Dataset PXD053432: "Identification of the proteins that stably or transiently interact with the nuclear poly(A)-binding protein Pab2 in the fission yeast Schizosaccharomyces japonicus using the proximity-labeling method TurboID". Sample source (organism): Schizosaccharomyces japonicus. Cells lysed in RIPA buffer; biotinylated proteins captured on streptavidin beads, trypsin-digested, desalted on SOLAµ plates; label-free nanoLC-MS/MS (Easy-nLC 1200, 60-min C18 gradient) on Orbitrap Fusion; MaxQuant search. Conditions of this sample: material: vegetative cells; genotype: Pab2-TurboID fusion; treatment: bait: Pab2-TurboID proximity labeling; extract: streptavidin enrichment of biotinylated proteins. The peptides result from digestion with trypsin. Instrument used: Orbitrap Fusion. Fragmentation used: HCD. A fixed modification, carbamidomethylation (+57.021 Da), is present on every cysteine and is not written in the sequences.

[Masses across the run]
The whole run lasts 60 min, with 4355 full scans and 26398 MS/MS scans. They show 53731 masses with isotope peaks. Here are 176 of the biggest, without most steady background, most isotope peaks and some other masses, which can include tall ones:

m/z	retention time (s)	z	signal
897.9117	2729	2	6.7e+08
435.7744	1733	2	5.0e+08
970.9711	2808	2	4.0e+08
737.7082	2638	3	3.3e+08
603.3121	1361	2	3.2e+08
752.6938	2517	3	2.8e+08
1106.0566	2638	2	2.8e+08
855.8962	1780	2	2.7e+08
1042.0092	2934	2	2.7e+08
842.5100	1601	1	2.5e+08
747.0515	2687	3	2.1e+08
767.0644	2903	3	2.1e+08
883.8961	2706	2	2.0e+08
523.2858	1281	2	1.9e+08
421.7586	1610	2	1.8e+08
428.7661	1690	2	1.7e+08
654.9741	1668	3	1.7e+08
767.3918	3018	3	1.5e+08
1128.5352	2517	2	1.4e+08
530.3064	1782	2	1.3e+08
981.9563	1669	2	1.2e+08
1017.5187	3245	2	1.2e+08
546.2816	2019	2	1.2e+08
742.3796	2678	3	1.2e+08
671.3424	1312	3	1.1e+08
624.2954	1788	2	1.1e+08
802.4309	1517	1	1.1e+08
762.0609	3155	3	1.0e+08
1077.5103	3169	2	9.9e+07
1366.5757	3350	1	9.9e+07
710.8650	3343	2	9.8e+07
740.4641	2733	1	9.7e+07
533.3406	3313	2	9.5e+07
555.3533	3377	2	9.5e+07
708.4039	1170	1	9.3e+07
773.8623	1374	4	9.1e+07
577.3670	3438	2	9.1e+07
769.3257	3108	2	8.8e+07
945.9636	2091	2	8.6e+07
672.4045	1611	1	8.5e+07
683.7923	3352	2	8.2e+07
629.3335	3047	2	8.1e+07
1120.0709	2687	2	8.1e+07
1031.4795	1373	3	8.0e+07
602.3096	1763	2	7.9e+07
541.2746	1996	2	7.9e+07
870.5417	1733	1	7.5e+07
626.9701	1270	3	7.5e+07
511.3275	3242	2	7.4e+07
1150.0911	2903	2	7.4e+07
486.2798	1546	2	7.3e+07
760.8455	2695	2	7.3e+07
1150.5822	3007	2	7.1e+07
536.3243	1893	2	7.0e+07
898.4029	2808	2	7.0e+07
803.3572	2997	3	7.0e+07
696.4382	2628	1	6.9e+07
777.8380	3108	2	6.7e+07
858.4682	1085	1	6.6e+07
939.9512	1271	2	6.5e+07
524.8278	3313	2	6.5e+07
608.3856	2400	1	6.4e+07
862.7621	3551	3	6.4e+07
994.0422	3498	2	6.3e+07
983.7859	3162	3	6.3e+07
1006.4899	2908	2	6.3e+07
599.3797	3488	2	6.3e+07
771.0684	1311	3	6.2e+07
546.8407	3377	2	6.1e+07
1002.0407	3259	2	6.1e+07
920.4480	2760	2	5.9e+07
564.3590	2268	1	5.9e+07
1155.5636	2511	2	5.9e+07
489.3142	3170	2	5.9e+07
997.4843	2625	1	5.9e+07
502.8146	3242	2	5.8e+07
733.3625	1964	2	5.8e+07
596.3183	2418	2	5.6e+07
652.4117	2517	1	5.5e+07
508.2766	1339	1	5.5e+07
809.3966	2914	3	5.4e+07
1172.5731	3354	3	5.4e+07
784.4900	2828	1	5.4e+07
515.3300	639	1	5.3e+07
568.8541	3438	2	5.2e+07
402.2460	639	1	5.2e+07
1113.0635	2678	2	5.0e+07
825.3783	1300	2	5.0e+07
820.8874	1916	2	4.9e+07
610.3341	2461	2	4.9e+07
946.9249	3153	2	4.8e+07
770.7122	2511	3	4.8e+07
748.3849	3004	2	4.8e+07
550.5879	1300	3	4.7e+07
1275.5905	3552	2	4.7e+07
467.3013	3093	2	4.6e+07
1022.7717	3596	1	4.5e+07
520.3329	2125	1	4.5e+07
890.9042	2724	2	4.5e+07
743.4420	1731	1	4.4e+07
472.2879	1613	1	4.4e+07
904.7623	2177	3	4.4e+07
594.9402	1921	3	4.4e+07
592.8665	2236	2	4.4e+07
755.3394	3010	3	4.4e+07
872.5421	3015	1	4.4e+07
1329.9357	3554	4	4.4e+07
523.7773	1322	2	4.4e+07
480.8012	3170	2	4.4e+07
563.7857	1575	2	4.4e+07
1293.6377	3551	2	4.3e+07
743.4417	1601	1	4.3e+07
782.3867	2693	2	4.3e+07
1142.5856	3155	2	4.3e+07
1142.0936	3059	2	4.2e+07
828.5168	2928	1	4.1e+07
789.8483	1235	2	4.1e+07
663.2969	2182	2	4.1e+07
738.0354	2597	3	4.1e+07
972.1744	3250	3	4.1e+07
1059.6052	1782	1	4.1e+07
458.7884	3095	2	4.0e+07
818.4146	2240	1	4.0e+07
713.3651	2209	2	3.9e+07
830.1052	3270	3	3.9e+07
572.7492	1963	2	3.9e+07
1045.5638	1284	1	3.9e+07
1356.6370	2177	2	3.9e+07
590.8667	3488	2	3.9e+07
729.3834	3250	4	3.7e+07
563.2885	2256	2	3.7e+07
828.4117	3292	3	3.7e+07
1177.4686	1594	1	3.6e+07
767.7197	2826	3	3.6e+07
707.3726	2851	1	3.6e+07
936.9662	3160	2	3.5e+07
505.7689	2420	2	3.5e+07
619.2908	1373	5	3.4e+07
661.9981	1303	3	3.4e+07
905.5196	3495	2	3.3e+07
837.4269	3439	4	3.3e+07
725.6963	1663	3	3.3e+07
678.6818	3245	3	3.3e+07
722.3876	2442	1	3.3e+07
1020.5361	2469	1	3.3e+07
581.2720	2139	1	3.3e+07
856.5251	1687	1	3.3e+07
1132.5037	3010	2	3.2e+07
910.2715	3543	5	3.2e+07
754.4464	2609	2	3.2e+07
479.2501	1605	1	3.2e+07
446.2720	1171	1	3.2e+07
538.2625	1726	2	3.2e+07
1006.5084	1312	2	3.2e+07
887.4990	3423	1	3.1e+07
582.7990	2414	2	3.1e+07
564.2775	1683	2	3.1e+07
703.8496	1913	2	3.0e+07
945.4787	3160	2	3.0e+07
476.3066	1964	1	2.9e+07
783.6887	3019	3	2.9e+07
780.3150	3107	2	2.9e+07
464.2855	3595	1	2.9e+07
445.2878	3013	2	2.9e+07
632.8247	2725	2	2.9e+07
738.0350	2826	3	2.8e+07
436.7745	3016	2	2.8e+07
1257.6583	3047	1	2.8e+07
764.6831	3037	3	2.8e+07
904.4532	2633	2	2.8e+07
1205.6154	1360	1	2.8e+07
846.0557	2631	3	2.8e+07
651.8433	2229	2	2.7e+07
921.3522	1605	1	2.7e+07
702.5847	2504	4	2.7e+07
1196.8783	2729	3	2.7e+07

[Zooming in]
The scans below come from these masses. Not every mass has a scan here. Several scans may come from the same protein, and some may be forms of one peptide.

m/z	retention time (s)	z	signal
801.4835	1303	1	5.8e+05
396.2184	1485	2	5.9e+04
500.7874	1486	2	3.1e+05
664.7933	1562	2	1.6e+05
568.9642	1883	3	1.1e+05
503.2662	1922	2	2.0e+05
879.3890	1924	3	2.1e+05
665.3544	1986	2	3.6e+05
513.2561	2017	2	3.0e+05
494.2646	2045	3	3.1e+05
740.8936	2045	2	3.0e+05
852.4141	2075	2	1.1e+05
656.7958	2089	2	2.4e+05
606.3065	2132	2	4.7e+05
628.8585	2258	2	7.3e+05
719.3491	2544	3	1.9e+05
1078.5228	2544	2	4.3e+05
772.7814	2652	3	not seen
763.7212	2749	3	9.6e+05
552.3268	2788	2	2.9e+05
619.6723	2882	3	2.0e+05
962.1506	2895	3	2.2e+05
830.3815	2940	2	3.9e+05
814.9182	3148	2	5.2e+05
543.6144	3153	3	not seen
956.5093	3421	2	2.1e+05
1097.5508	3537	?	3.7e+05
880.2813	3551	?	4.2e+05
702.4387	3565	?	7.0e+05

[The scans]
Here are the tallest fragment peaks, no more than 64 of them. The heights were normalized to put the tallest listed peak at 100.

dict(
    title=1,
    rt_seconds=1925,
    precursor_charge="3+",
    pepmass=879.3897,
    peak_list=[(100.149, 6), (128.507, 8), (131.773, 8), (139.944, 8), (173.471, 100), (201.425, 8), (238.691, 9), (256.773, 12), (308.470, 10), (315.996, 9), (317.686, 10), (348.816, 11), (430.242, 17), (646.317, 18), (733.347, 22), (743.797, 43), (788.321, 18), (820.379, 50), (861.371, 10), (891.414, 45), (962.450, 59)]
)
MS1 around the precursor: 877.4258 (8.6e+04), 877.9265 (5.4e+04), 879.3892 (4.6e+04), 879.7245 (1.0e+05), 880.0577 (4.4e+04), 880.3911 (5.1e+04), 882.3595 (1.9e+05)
What each peak is:
- y4, 430.242
- y6, 646.317
- y7, 733.347
- y8, 820.379
- y9, 891.414
- y10, 962.450
Rank 1: DAANNEDTTVDGETAAVAASSSEPASR, 60%
Protein: Ribosome assembly protein (rsa1, T0T6D3), if the peptide is right

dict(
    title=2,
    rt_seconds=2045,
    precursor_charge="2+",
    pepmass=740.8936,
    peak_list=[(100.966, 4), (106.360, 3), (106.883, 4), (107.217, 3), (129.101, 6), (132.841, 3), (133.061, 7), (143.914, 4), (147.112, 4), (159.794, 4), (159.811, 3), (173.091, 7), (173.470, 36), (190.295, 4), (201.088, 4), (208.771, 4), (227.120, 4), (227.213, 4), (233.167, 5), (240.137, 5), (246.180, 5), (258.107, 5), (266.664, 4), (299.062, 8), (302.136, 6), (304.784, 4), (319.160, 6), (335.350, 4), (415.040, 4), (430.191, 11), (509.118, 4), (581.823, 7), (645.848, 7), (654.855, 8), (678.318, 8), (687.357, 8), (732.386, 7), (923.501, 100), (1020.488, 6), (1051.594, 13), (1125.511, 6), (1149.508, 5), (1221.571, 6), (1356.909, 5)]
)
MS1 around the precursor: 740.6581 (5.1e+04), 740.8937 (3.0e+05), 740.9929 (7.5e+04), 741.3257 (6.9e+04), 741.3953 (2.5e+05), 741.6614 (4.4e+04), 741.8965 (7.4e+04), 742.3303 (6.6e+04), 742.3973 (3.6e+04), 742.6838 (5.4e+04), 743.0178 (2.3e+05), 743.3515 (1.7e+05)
What each peak is:
- y1, 147.112
- y2, 246.180
- y9, 923.501
- y10, 1051.594
- y12^2, 654.855
- b2, 173.091
- b3, 302.136
- b4, 430.191
- y1-H2O, 129.101
- y11-NH3^2, 581.823
- y12-H2O^2, 645.848
- prec-NH3^2, 732.386
- internal AE, 201.088
- internal EQ, 258.107
Rank 1: TAEQKPAFSFGAVK, 90%
Protein: Nucleoporin Nup124 (nup124, B6K2T1)

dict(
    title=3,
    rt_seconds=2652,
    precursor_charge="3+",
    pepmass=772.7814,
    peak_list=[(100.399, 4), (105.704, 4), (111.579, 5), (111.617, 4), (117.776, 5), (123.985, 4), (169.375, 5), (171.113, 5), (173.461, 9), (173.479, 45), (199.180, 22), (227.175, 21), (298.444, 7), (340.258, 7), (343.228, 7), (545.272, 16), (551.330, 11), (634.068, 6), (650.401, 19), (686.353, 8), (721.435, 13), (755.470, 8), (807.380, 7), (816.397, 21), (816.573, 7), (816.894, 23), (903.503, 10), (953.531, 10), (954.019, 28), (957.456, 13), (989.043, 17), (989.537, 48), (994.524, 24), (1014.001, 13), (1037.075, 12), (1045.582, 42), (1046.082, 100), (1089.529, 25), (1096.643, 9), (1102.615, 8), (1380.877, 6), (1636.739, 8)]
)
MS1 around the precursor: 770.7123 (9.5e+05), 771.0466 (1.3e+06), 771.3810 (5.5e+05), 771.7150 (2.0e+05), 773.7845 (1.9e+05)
What each peak is:
- y5, 551.330
- y6, 650.401
- y7, 721.435
- y10, 994.524
- y18^2, 953.531
- y19^2, 989.043
- y20^2, 1045.582
- b2, 227.175
- b3, 340.258
- b10, 1096.643
- b20^2, 1037.075
- a2, 199.180
- y20^2 M+1, 1046.082
Rank 1: IIIATTRPETLLGDTAVAVHPK, 90%
Protein: Valine--tRNA ligase, mitochondrial (vrs1, B6JVM8)

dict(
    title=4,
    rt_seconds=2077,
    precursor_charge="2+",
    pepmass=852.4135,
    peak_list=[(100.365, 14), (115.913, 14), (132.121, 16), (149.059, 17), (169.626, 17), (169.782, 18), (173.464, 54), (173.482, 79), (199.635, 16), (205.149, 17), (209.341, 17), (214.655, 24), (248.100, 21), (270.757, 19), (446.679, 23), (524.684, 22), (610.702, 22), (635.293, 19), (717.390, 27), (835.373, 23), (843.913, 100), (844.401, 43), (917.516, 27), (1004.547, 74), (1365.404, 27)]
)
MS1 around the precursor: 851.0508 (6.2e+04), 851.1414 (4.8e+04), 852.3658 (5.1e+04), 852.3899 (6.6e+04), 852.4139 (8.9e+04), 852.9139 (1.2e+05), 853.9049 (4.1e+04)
What each peak is:
- y6, 717.390
- y8, 917.516
- y9, 1004.547
- prec-NH3^2, 843.913
Rank 1: QNEEAQSSIEQLTAR, 60%
Protein: Medial ring protein Alm1 (alm1, B6K3V8), if the peptide is right

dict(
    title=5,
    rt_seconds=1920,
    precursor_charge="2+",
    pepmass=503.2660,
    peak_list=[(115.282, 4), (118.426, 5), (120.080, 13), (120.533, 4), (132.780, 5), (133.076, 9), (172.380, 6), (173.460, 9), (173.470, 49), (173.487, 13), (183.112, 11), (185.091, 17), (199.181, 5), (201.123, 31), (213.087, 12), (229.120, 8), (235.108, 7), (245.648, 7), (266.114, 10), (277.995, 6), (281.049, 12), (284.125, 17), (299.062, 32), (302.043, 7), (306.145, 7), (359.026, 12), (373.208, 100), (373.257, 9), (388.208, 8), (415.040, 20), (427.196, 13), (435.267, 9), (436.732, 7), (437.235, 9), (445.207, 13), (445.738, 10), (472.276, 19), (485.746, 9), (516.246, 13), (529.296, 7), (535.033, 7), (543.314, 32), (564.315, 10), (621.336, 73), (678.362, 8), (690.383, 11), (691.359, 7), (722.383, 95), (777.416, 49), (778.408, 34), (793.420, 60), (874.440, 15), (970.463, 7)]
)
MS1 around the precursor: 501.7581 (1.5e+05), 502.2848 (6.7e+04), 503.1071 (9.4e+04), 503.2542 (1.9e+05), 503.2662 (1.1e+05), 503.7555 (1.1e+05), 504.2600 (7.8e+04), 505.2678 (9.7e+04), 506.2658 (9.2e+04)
What each peak is:
- y3, 373.208
- y4, 472.276
- y5, 543.314
- y6, 690.383
- y7, 777.416
- b2, 229.120
- b4-H2O, 445.207
- b5-H2O, 516.246
- a2, 201.123
- internal SFA, 306.145
- imm(F), 120.080
Rank 1: EVSFAVPEK, 95%
Protein: Nucleoporin Nup124 (nup124, B6K2T1)

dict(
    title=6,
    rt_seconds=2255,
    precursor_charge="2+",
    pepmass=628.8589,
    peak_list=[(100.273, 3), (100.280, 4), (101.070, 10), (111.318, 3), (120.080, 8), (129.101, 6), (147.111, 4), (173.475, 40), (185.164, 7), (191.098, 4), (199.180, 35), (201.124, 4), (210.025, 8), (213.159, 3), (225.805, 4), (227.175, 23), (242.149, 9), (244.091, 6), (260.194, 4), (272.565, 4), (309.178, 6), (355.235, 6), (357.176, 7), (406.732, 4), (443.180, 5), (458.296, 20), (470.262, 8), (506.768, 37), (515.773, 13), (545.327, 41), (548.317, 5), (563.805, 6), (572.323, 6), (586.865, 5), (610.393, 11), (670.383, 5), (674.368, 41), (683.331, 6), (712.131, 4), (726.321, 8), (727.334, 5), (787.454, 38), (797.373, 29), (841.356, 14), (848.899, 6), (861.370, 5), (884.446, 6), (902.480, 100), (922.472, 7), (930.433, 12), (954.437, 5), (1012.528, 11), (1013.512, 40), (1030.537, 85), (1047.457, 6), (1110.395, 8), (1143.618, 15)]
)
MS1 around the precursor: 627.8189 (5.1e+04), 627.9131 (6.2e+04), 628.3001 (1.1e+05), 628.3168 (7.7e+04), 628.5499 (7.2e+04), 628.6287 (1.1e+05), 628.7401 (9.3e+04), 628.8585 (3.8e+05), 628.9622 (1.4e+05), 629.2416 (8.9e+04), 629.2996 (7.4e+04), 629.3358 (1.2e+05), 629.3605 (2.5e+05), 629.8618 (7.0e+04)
What each peak is:
- y1, 147.111
- y2, 260.194
- y4, 458.296
- y5, 545.327
- y6, 674.368
- y7, 787.454
- y8, 902.480
- y9, 1030.537
- y9^2, 515.773
- y10, 1143.618
- y10^2, 572.323
- b2, 227.175
- b3, 355.235
- b4, 470.262
- y1-H2O, 129.101
- y9-H2O, 1012.528
- y9-NH3, 1013.512
- y9-H2O^2, 506.768
- y10-NH3^2, 563.805
- a2, 199.180
- internal LQ, 242.149
- internal QD, 244.091
- internal LQD, 357.176
- imm(Q), 101.070
Rank 1: ILQDLESPTLK, 99%
Protein: Valine--tRNA ligase, mitochondrial (vrs1, B6JVM8)

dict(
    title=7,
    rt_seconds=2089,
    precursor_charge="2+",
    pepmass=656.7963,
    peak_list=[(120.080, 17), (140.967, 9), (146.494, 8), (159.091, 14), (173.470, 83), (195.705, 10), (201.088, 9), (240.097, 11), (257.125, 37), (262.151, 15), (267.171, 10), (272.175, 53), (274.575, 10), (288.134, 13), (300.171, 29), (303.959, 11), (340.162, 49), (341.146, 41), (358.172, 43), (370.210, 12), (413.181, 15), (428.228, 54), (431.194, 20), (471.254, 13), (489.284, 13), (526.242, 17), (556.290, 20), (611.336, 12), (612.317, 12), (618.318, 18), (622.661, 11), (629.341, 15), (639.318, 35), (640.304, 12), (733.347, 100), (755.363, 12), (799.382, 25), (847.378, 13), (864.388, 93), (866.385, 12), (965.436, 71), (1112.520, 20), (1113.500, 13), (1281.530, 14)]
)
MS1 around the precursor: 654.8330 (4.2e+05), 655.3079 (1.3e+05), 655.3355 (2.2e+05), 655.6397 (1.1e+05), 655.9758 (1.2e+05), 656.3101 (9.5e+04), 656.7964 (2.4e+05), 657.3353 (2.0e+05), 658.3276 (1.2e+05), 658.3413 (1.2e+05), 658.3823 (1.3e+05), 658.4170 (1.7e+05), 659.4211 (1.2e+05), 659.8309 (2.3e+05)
What each peak is:
- y2, 262.151
- y4, 489.284
- y5, 618.318
- y6, 733.347
- y7, 864.388
- y8, 965.436
- y9, 1112.520
- b2, 201.088
- y6-H2O^2, 358.172
- b4-H2O, 431.194
- imm(F), 120.080
Rank 1: EAFTMDENLSR, 99%
Protein: Valine--tRNA ligase, mitochondrial (vrs1, B6JVM8)

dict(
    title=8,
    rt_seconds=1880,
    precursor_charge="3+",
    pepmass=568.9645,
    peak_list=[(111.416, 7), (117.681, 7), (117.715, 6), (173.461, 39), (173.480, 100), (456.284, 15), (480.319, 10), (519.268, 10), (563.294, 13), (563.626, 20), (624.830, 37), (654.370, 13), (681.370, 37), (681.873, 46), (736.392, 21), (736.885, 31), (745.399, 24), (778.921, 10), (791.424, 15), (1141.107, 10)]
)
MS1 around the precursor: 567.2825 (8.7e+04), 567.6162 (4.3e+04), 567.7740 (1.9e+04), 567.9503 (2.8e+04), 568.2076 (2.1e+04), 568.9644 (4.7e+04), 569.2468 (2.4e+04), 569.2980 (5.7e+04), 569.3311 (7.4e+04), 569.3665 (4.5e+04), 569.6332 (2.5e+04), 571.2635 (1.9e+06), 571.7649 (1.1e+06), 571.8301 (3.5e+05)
What each peak is:
- y5, 654.370
- y6, 791.424
- y10^2, 624.830
- y11^2, 681.370
- y12^2, 745.399
- y12-H2O^2, 736.392
- y12-NH3^2, 736.885
- prec-NH3^3, 563.294
- prec-NH3^3 M+1, 563.626
- y11^2 M+1, 681.873
Rank 1: NTQLTNELHHLQTR, 90%
Protein: Medial ring protein Alm1 (alm1, B6K3V8)

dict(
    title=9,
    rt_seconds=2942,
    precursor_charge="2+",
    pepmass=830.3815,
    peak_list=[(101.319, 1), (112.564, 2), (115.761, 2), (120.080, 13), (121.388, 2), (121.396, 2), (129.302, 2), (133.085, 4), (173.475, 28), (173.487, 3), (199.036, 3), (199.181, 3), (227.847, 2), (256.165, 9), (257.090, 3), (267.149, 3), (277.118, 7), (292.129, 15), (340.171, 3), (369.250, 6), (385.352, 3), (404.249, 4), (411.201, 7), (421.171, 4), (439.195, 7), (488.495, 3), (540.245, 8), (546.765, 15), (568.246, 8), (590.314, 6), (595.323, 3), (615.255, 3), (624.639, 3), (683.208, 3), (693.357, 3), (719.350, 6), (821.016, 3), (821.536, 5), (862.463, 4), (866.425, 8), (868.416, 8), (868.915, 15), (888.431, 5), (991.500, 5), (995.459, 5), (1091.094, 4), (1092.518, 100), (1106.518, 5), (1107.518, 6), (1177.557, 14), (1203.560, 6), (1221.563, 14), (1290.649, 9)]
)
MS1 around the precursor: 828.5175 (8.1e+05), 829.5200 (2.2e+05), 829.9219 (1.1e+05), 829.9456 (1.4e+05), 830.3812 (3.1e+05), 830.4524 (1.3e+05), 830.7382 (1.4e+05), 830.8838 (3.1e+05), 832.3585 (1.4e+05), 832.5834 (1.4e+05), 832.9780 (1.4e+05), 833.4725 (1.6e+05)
What each peak is:
- y4, 404.249
- y6, 590.314
- y7, 719.350
- y8, 866.425
- y9, 995.459
- y10, 1092.518
- y10^2, 546.765
- y11, 1221.563
- b3, 292.129
- b4, 439.195
- b5, 568.246
- y11-H2O, 1203.560
- a4, 411.201
- a5, 540.245
- internal FE, 277.118
- imm(F), 120.080
Rank 1: SGFFEPEFEADGSIK, 99%
Protein: Valine--tRNA ligase, mitochondrial (vrs1, B6JVM8)

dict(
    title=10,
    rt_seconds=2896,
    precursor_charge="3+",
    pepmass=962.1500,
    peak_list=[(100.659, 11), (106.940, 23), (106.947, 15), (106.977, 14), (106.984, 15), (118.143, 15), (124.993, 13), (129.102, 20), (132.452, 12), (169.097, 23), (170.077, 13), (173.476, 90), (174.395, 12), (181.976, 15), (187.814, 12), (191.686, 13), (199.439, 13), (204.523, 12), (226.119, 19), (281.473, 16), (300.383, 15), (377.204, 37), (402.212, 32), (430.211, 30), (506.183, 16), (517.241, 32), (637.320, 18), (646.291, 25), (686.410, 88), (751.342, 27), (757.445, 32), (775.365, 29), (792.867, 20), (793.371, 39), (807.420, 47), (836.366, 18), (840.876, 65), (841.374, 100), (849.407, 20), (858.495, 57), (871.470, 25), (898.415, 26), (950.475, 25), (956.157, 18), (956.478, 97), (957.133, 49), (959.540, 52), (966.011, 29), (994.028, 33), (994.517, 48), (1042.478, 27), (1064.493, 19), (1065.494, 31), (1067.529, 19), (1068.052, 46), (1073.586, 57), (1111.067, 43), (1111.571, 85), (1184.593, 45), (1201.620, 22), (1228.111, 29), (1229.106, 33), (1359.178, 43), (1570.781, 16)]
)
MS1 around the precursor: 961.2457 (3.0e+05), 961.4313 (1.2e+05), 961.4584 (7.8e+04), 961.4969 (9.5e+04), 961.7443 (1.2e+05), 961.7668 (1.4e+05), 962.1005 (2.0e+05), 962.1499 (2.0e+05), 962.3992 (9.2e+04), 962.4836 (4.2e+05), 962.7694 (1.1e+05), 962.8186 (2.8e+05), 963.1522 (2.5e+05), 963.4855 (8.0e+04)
What each peak is:
- y3, 377.204
- y6, 686.410
- y7, 757.445
- y8, 858.495
- y9, 959.540
- y10, 1073.586
- y11, 1201.620
- y15^2, 807.420
- y16^2, 871.470
- y19^2, 994.028
- y21^2, 1111.067
- y22^2, 1184.593
- y23^2, 1228.111
- b2, 169.097
- b3, 226.119
- b5, 430.211
- b6, 517.241
- b8, 751.342
- b9, 898.415
- b11, 1042.478
- b16^2, 792.867
- b21^2, 1064.493
- y1-H2O, 129.102
- b7-H2O, 646.291
- a5, 402.212
- prec-H2O^3, 956.157
- prec-NH3^3, 956.478
- y21^2 M+1, 1111.571
Rank 1: PAGGFSFSFGSTKPTDVQNTTAPLVTEK, 99%
Protein: Nucleoporin Nup124 (nup124, B6K2T1)

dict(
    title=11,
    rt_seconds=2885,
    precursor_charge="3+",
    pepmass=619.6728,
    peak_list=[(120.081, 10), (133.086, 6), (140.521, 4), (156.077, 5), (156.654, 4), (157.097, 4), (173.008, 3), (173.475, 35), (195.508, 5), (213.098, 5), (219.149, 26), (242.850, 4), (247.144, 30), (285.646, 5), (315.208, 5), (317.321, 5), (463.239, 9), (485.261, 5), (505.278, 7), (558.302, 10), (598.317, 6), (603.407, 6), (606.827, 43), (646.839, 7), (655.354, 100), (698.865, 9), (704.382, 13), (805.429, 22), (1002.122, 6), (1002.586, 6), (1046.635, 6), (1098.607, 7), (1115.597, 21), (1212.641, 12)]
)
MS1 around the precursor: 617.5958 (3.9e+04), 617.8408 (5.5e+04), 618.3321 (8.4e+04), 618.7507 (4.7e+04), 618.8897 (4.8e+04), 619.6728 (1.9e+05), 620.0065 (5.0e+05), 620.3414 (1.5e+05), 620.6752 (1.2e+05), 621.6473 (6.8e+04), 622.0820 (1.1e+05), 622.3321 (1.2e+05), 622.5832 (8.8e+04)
What each peak is:
- y1, 156.077
- y2, 213.098
- y4, 463.239
- y7, 704.382
- y8, 805.429
- y11, 1115.597
- y11^2, 558.302
- y12, 1212.641
- y12^2, 606.827
- y13^2, 655.354
- y14^2, 698.865
- b2, 247.144
- y12-NH3^2, 598.317
- y13-NH3^2, 646.839
- a2, 219.149
- internal PPPNV, 505.278
- imm(F), 120.081
Rank 1: FVITSPPPNVTGALHIGH, 99%
Protein: Valine--tRNA ligase, mitochondrial (vrs1, B6JVM8)

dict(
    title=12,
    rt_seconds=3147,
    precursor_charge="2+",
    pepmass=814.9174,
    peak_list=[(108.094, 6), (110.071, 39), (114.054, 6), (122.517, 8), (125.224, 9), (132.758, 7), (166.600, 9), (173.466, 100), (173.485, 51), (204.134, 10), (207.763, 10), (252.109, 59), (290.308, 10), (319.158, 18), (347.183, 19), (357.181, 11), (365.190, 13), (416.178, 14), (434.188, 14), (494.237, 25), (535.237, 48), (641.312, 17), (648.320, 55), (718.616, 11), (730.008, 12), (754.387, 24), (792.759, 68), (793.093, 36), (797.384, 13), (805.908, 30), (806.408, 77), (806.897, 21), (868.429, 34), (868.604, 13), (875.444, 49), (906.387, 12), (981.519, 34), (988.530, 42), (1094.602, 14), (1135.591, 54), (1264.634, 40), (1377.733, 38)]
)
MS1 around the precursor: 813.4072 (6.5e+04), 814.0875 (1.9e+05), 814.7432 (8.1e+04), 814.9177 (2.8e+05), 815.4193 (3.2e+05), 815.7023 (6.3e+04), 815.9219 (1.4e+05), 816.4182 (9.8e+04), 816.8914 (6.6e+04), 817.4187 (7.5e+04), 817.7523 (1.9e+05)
What each peak is:
- y2, 204.134
- y3, 319.158
- y4, 434.188
- y5, 535.237
- y6, 648.320
- y8, 875.444
- y9, 988.530
- y10, 1135.591
- y11, 1264.634
- y12, 1377.733
- b2, 252.109
- b3, 365.190
- b4, 494.237
- b5, 641.312
- b6, 754.387
- b7, 868.429
- b8, 981.519
- b9, 1094.602
- y4-H2O, 416.178
- b3-H2O, 347.183
- prec-H2O^2, 805.908
- prec-NH3^2, 806.408
- imm(H), 110.071
Rank 1: HNLEFINILTDDGK, 99%
Protein: Valine--tRNA ligase, mitochondrial (vrs1, B6JVM8)

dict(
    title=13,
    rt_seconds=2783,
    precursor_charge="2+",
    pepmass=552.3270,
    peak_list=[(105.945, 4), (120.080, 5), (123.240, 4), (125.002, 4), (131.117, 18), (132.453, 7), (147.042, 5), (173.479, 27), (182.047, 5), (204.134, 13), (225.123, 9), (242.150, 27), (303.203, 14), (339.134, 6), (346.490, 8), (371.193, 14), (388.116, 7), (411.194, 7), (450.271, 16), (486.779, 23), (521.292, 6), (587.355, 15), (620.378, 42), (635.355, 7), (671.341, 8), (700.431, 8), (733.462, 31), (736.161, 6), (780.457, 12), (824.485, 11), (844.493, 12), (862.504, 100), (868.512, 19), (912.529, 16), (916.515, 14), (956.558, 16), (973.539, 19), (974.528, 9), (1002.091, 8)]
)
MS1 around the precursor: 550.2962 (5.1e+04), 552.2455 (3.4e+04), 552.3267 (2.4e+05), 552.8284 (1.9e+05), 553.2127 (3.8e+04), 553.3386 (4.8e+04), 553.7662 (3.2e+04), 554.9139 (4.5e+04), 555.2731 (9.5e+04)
What each peak is:
- y2, 204.134
- y3, 303.203
- y4, 450.271
- y6, 620.378
- y7, 733.462
- y8, 862.504
- b2, 242.150
- b3, 371.193
- y8-H2O, 844.493
- y9-NH3, 973.539
- y9-H2O^2, 486.779
- b2-NH3, 225.123
- imm(F), 120.080
Rank 1: LQELGLFVGK, 99%
Protein: Valine--tRNA ligase, mitochondrial (vrs1, B6JVM8)

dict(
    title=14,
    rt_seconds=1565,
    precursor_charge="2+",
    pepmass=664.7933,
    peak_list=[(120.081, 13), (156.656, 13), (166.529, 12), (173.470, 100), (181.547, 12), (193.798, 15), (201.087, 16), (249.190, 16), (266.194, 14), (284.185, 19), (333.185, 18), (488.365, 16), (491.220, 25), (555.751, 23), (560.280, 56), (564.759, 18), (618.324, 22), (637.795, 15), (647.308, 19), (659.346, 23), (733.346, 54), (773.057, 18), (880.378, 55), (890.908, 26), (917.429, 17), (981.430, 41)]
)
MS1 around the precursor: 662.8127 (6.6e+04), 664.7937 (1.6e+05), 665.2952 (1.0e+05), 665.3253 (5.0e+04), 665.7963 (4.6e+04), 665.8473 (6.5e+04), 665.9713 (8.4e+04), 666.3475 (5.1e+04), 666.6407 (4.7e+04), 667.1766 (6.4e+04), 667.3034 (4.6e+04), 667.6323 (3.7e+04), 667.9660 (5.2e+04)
Relative to scan 7, the neutral mass is about 15.99 Da heavier. Shared peaks include that scan's b2, y5 and y6. Shifted by that mass: scan 7's y7 to 880.378, y8 to 981.430.
What each peak is:
- y5, 618.324
- y6, 733.346
- y7, 880.378
- y8, 981.430
- y8^2, 491.220
- y9^2, 564.759
- b2, 201.087
- y8-CH4SO, 917.429
- y9-H2O^2, 555.751
- imm(F), 120.081
Rank 1: EAFTM[Oxidation]DENLSR, 99%
Protein: Valine--tRNA ligase, mitochondrial (vrs1, B6JVM8)

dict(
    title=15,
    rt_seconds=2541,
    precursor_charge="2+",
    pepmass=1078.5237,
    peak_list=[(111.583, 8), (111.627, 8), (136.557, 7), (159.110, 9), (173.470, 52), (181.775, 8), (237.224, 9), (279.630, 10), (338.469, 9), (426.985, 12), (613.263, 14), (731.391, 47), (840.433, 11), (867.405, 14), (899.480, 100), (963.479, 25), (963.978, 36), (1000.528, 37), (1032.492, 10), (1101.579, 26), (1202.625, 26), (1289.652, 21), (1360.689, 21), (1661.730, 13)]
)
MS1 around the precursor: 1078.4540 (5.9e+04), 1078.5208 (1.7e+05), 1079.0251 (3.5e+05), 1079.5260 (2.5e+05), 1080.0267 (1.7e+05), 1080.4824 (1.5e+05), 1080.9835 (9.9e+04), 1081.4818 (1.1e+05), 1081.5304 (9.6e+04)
What each peak is:
- y7, 731.391
- y9, 899.480
- y10, 1000.528
- y11, 1101.579
- y12, 1202.625
- y13, 1289.652
- y14, 1360.689
- y19^2, 963.479
- y19^2 M+1, 963.978
Rank 1: ETPSFSFASTTTPAPSVATEK, 90%
Protein: Nucleoporin Nup124 (nup124, B6K2T1)

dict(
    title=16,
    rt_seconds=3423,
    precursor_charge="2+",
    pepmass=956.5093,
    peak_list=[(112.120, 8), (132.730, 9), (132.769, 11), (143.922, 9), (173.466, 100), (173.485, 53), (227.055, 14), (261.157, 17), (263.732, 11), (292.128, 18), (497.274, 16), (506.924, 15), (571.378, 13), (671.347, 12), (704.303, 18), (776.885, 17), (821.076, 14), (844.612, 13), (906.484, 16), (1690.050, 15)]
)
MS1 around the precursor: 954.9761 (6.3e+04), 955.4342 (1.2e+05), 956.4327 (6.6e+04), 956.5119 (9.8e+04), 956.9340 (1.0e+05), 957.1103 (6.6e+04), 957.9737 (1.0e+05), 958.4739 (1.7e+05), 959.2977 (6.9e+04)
What each peak is:
- y5, 571.378
- y8, 906.484
- y14^2, 776.885
- b2, 261.157
Rank 1: LFVPESSFVGYDPIITK, 90%
Protein: alpha-1,3-glucan synthase (ags1, B6K1I6)

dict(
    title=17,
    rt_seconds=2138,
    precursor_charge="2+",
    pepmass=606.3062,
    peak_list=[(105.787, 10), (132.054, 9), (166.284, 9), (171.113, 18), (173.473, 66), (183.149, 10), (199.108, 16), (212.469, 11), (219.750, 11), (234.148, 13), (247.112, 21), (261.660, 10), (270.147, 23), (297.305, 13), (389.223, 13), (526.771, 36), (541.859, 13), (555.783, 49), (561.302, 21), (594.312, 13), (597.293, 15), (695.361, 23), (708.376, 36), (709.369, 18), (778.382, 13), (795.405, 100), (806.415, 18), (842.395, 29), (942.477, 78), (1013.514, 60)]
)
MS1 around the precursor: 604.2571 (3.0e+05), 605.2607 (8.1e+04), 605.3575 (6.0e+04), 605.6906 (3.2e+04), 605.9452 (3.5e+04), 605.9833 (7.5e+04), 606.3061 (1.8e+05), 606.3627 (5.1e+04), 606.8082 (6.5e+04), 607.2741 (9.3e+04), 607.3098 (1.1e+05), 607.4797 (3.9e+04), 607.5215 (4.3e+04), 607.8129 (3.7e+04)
What each peak is:
- y2, 234.148
- y6, 561.302
- y7, 708.376
- y8, 795.405
- y9, 942.477
- y10, 1013.514
- y11^2, 555.783
- b2, 199.108
- b3, 270.147
- y8-NH3, 778.382
- a2, 171.113
- prec-H2O^2, 597.293
Rank 1: TPAFSFGQAASK, 99%
Protein: Nucleoporin Nup124 (nup124, B6K2T1)

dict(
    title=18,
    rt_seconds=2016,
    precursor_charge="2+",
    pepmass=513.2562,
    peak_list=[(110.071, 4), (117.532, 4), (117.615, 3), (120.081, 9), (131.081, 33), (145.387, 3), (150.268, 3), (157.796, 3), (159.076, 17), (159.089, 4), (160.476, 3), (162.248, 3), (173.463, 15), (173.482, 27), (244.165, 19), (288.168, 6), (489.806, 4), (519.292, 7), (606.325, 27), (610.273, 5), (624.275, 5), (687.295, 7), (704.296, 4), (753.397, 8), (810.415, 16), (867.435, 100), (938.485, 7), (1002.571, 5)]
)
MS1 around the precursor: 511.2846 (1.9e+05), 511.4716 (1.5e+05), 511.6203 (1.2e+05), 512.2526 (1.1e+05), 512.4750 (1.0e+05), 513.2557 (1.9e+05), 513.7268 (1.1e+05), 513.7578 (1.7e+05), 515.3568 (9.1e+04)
What each peak is:
- y2, 244.165
- y5, 519.292
- y6, 606.325
- y7, 753.397
- y8, 810.415
- y9, 867.435
- y10, 938.485
- b2, 159.076
- a2, 131.081
- imm(F), 120.081
Rank 1: SAGGFSFGAPK, 99%
Protein: Nucleoporin Nup124 (nup124, B6K2T1)

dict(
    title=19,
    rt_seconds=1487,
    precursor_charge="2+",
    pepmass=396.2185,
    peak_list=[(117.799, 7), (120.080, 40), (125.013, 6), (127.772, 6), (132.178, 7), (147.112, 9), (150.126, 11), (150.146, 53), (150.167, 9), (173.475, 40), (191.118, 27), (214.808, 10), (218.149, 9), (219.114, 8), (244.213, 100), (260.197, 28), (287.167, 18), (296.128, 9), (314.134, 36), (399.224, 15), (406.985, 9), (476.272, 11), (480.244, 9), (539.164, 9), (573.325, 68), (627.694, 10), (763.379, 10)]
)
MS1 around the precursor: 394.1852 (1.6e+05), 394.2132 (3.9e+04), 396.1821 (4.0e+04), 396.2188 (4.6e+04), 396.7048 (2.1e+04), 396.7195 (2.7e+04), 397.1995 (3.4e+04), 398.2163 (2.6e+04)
What each peak is:
- y1, 147.112
- y2, 260.197
- y4, 476.272
- y5, 573.325
- y5^2, 287.167
- b2, 219.114
- a2, 191.118
- internal PTD, 314.134
- imm(F), 120.080
Rank 1: FAPTDIK, 55%
Protein: Nucleoporin Nup124 (nup124, B6K2T1), if the peptide is right

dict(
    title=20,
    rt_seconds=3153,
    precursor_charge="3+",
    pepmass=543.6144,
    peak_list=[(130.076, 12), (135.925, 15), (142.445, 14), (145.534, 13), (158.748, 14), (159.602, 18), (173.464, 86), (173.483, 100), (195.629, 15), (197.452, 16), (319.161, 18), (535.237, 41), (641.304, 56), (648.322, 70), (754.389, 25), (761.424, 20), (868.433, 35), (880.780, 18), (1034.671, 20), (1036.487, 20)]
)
The same neutral mass as scan 12, at another charge and at about the same time. Recurring here: that scan's b5, b6, b7, y3, y5 and y6.
What each peak is:
- y3, 319.161
- y5, 535.237
- y6, 648.322
- b5, 641.304
- b6, 754.389
- b7, 868.433
Rank 1: HNLEFINILTDDGK, 90%
Protein: Valine--tRNA ligase, mitochondrial (vrs1, B6JVM8)

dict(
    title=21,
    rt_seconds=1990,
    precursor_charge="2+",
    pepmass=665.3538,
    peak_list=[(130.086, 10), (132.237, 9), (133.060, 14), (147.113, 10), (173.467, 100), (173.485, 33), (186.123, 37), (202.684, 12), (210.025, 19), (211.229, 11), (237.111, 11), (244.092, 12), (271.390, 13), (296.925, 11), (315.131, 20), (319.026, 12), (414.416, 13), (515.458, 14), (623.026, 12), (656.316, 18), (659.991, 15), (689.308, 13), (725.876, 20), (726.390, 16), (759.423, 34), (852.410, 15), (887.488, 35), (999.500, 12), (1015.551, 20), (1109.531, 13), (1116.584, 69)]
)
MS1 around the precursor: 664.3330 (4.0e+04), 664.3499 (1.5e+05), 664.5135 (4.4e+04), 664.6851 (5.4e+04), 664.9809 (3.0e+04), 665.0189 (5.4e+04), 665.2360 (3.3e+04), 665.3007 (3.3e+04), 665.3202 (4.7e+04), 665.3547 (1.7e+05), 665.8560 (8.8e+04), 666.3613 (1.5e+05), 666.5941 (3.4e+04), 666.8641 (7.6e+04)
What each peak is:
- y1, 147.113
- y6, 759.423
- y7, 887.488
- y8, 1015.551
- y9, 1116.584
- y1-NH3, 130.086
- a2, 186.123
Rank 1: NVTQQEIEQLK, 95%
Protein: Ribosome assembly protein (rsa1, T0T6D3)

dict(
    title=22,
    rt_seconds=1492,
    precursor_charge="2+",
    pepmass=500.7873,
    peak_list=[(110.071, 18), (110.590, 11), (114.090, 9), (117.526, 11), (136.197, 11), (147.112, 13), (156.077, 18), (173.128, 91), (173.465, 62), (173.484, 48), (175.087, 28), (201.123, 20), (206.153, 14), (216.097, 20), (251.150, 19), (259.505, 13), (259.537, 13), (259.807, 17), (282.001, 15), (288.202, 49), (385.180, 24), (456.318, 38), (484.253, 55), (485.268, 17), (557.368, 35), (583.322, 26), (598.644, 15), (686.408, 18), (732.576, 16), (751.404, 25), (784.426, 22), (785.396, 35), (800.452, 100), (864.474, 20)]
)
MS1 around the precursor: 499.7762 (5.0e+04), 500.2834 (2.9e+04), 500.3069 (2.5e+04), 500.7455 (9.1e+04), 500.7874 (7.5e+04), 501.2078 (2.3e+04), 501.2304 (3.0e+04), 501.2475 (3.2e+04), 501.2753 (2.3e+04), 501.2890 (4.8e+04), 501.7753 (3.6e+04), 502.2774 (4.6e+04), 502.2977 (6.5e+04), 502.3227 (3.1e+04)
What each peak is:
- y1, 147.112
- y4, 456.318
- y5, 557.368
- y6, 686.408
- y7, 800.452
- b2, 201.123
- a2, 173.128
Rank 1: SLNETPIVK, 99%
Protein: Valine--tRNA ligase, mitochondrial (vrs1, B6JVM8)

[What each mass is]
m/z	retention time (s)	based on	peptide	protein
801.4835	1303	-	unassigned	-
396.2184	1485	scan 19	FAPTDIK (uncertain)	nup124, if the peptide is right
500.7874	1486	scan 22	SLNETPIVK	vrs1
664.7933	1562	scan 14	EAFTM[Oxidation]DENLSR	vrs1
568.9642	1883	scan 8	NTQLTNELHHLQTR	alm1
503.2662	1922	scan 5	EVSFAVPEK	nup124
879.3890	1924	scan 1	DAANNEDTTVDGETAAVAASSSEPASR (uncertain)	rsa1, if the peptide is right
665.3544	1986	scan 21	NVTQQEIEQLK	rsa1
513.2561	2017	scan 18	SAGGFSFGAPK	nup124
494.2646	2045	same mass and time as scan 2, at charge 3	TAEQKPAFSFGAVK	nup124
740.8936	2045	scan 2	TAEQKPAFSFGAVK	nup124
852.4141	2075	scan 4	QNEEAQSSIEQLTAR (uncertain)	alm1, if the peptide is right
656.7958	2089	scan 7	EAFTMDENLSR	vrs1
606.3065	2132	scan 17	TPAFSFGQAASK	nup124
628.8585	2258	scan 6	ILQDLESPTLK	vrs1
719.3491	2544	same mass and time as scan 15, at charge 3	ETPSFSFASTTTPAPSVATEK	nup124
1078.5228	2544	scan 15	ETPSFSFASTTTPAPSVATEK	nup124
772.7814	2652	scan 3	IIIATTRPETLLGDTAVAVHPK	vrs1
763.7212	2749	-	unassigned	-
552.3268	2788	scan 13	LQELGLFVGK	vrs1
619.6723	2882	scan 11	FVITSPPPNVTGALHIGH	vrs1
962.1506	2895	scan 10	PAGGFSFSFGSTKPTDVQNTTAPLVTEK	nup124
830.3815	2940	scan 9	SGFFEPEFEADGSIK	vrs1
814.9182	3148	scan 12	HNLEFINILTDDGK	vrs1
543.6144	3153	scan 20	HNLEFINILTDDGK	vrs1
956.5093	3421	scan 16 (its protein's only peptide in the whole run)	LFVPESSFVGYDPIITK	ags1 (rests on one peptide)
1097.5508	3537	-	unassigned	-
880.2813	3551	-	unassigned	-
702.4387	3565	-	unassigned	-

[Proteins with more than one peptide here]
- Scans 2, 5, 10, 15, 17 and 18: 6 peptides of Nucleoporin Nup124 (nup124, B6K2T1). These scans cover residues 470-478, 483-503, 539-550, 648-675, 691-701 and 799-812 of its 1043 residues. Scan 19 may belong here too.
- Scans 3, 6, 7, 9, 11, 12, 13, 14, 20 and 22: 8 peptides of Valine--tRNA ligase, mitochondrial (vrs1, B6JVM8). These scans cover residues 9-17, 88-98, 116-130, 135-152, 241-251, 327-348, 404-417 and 441-450 of its 982 residues.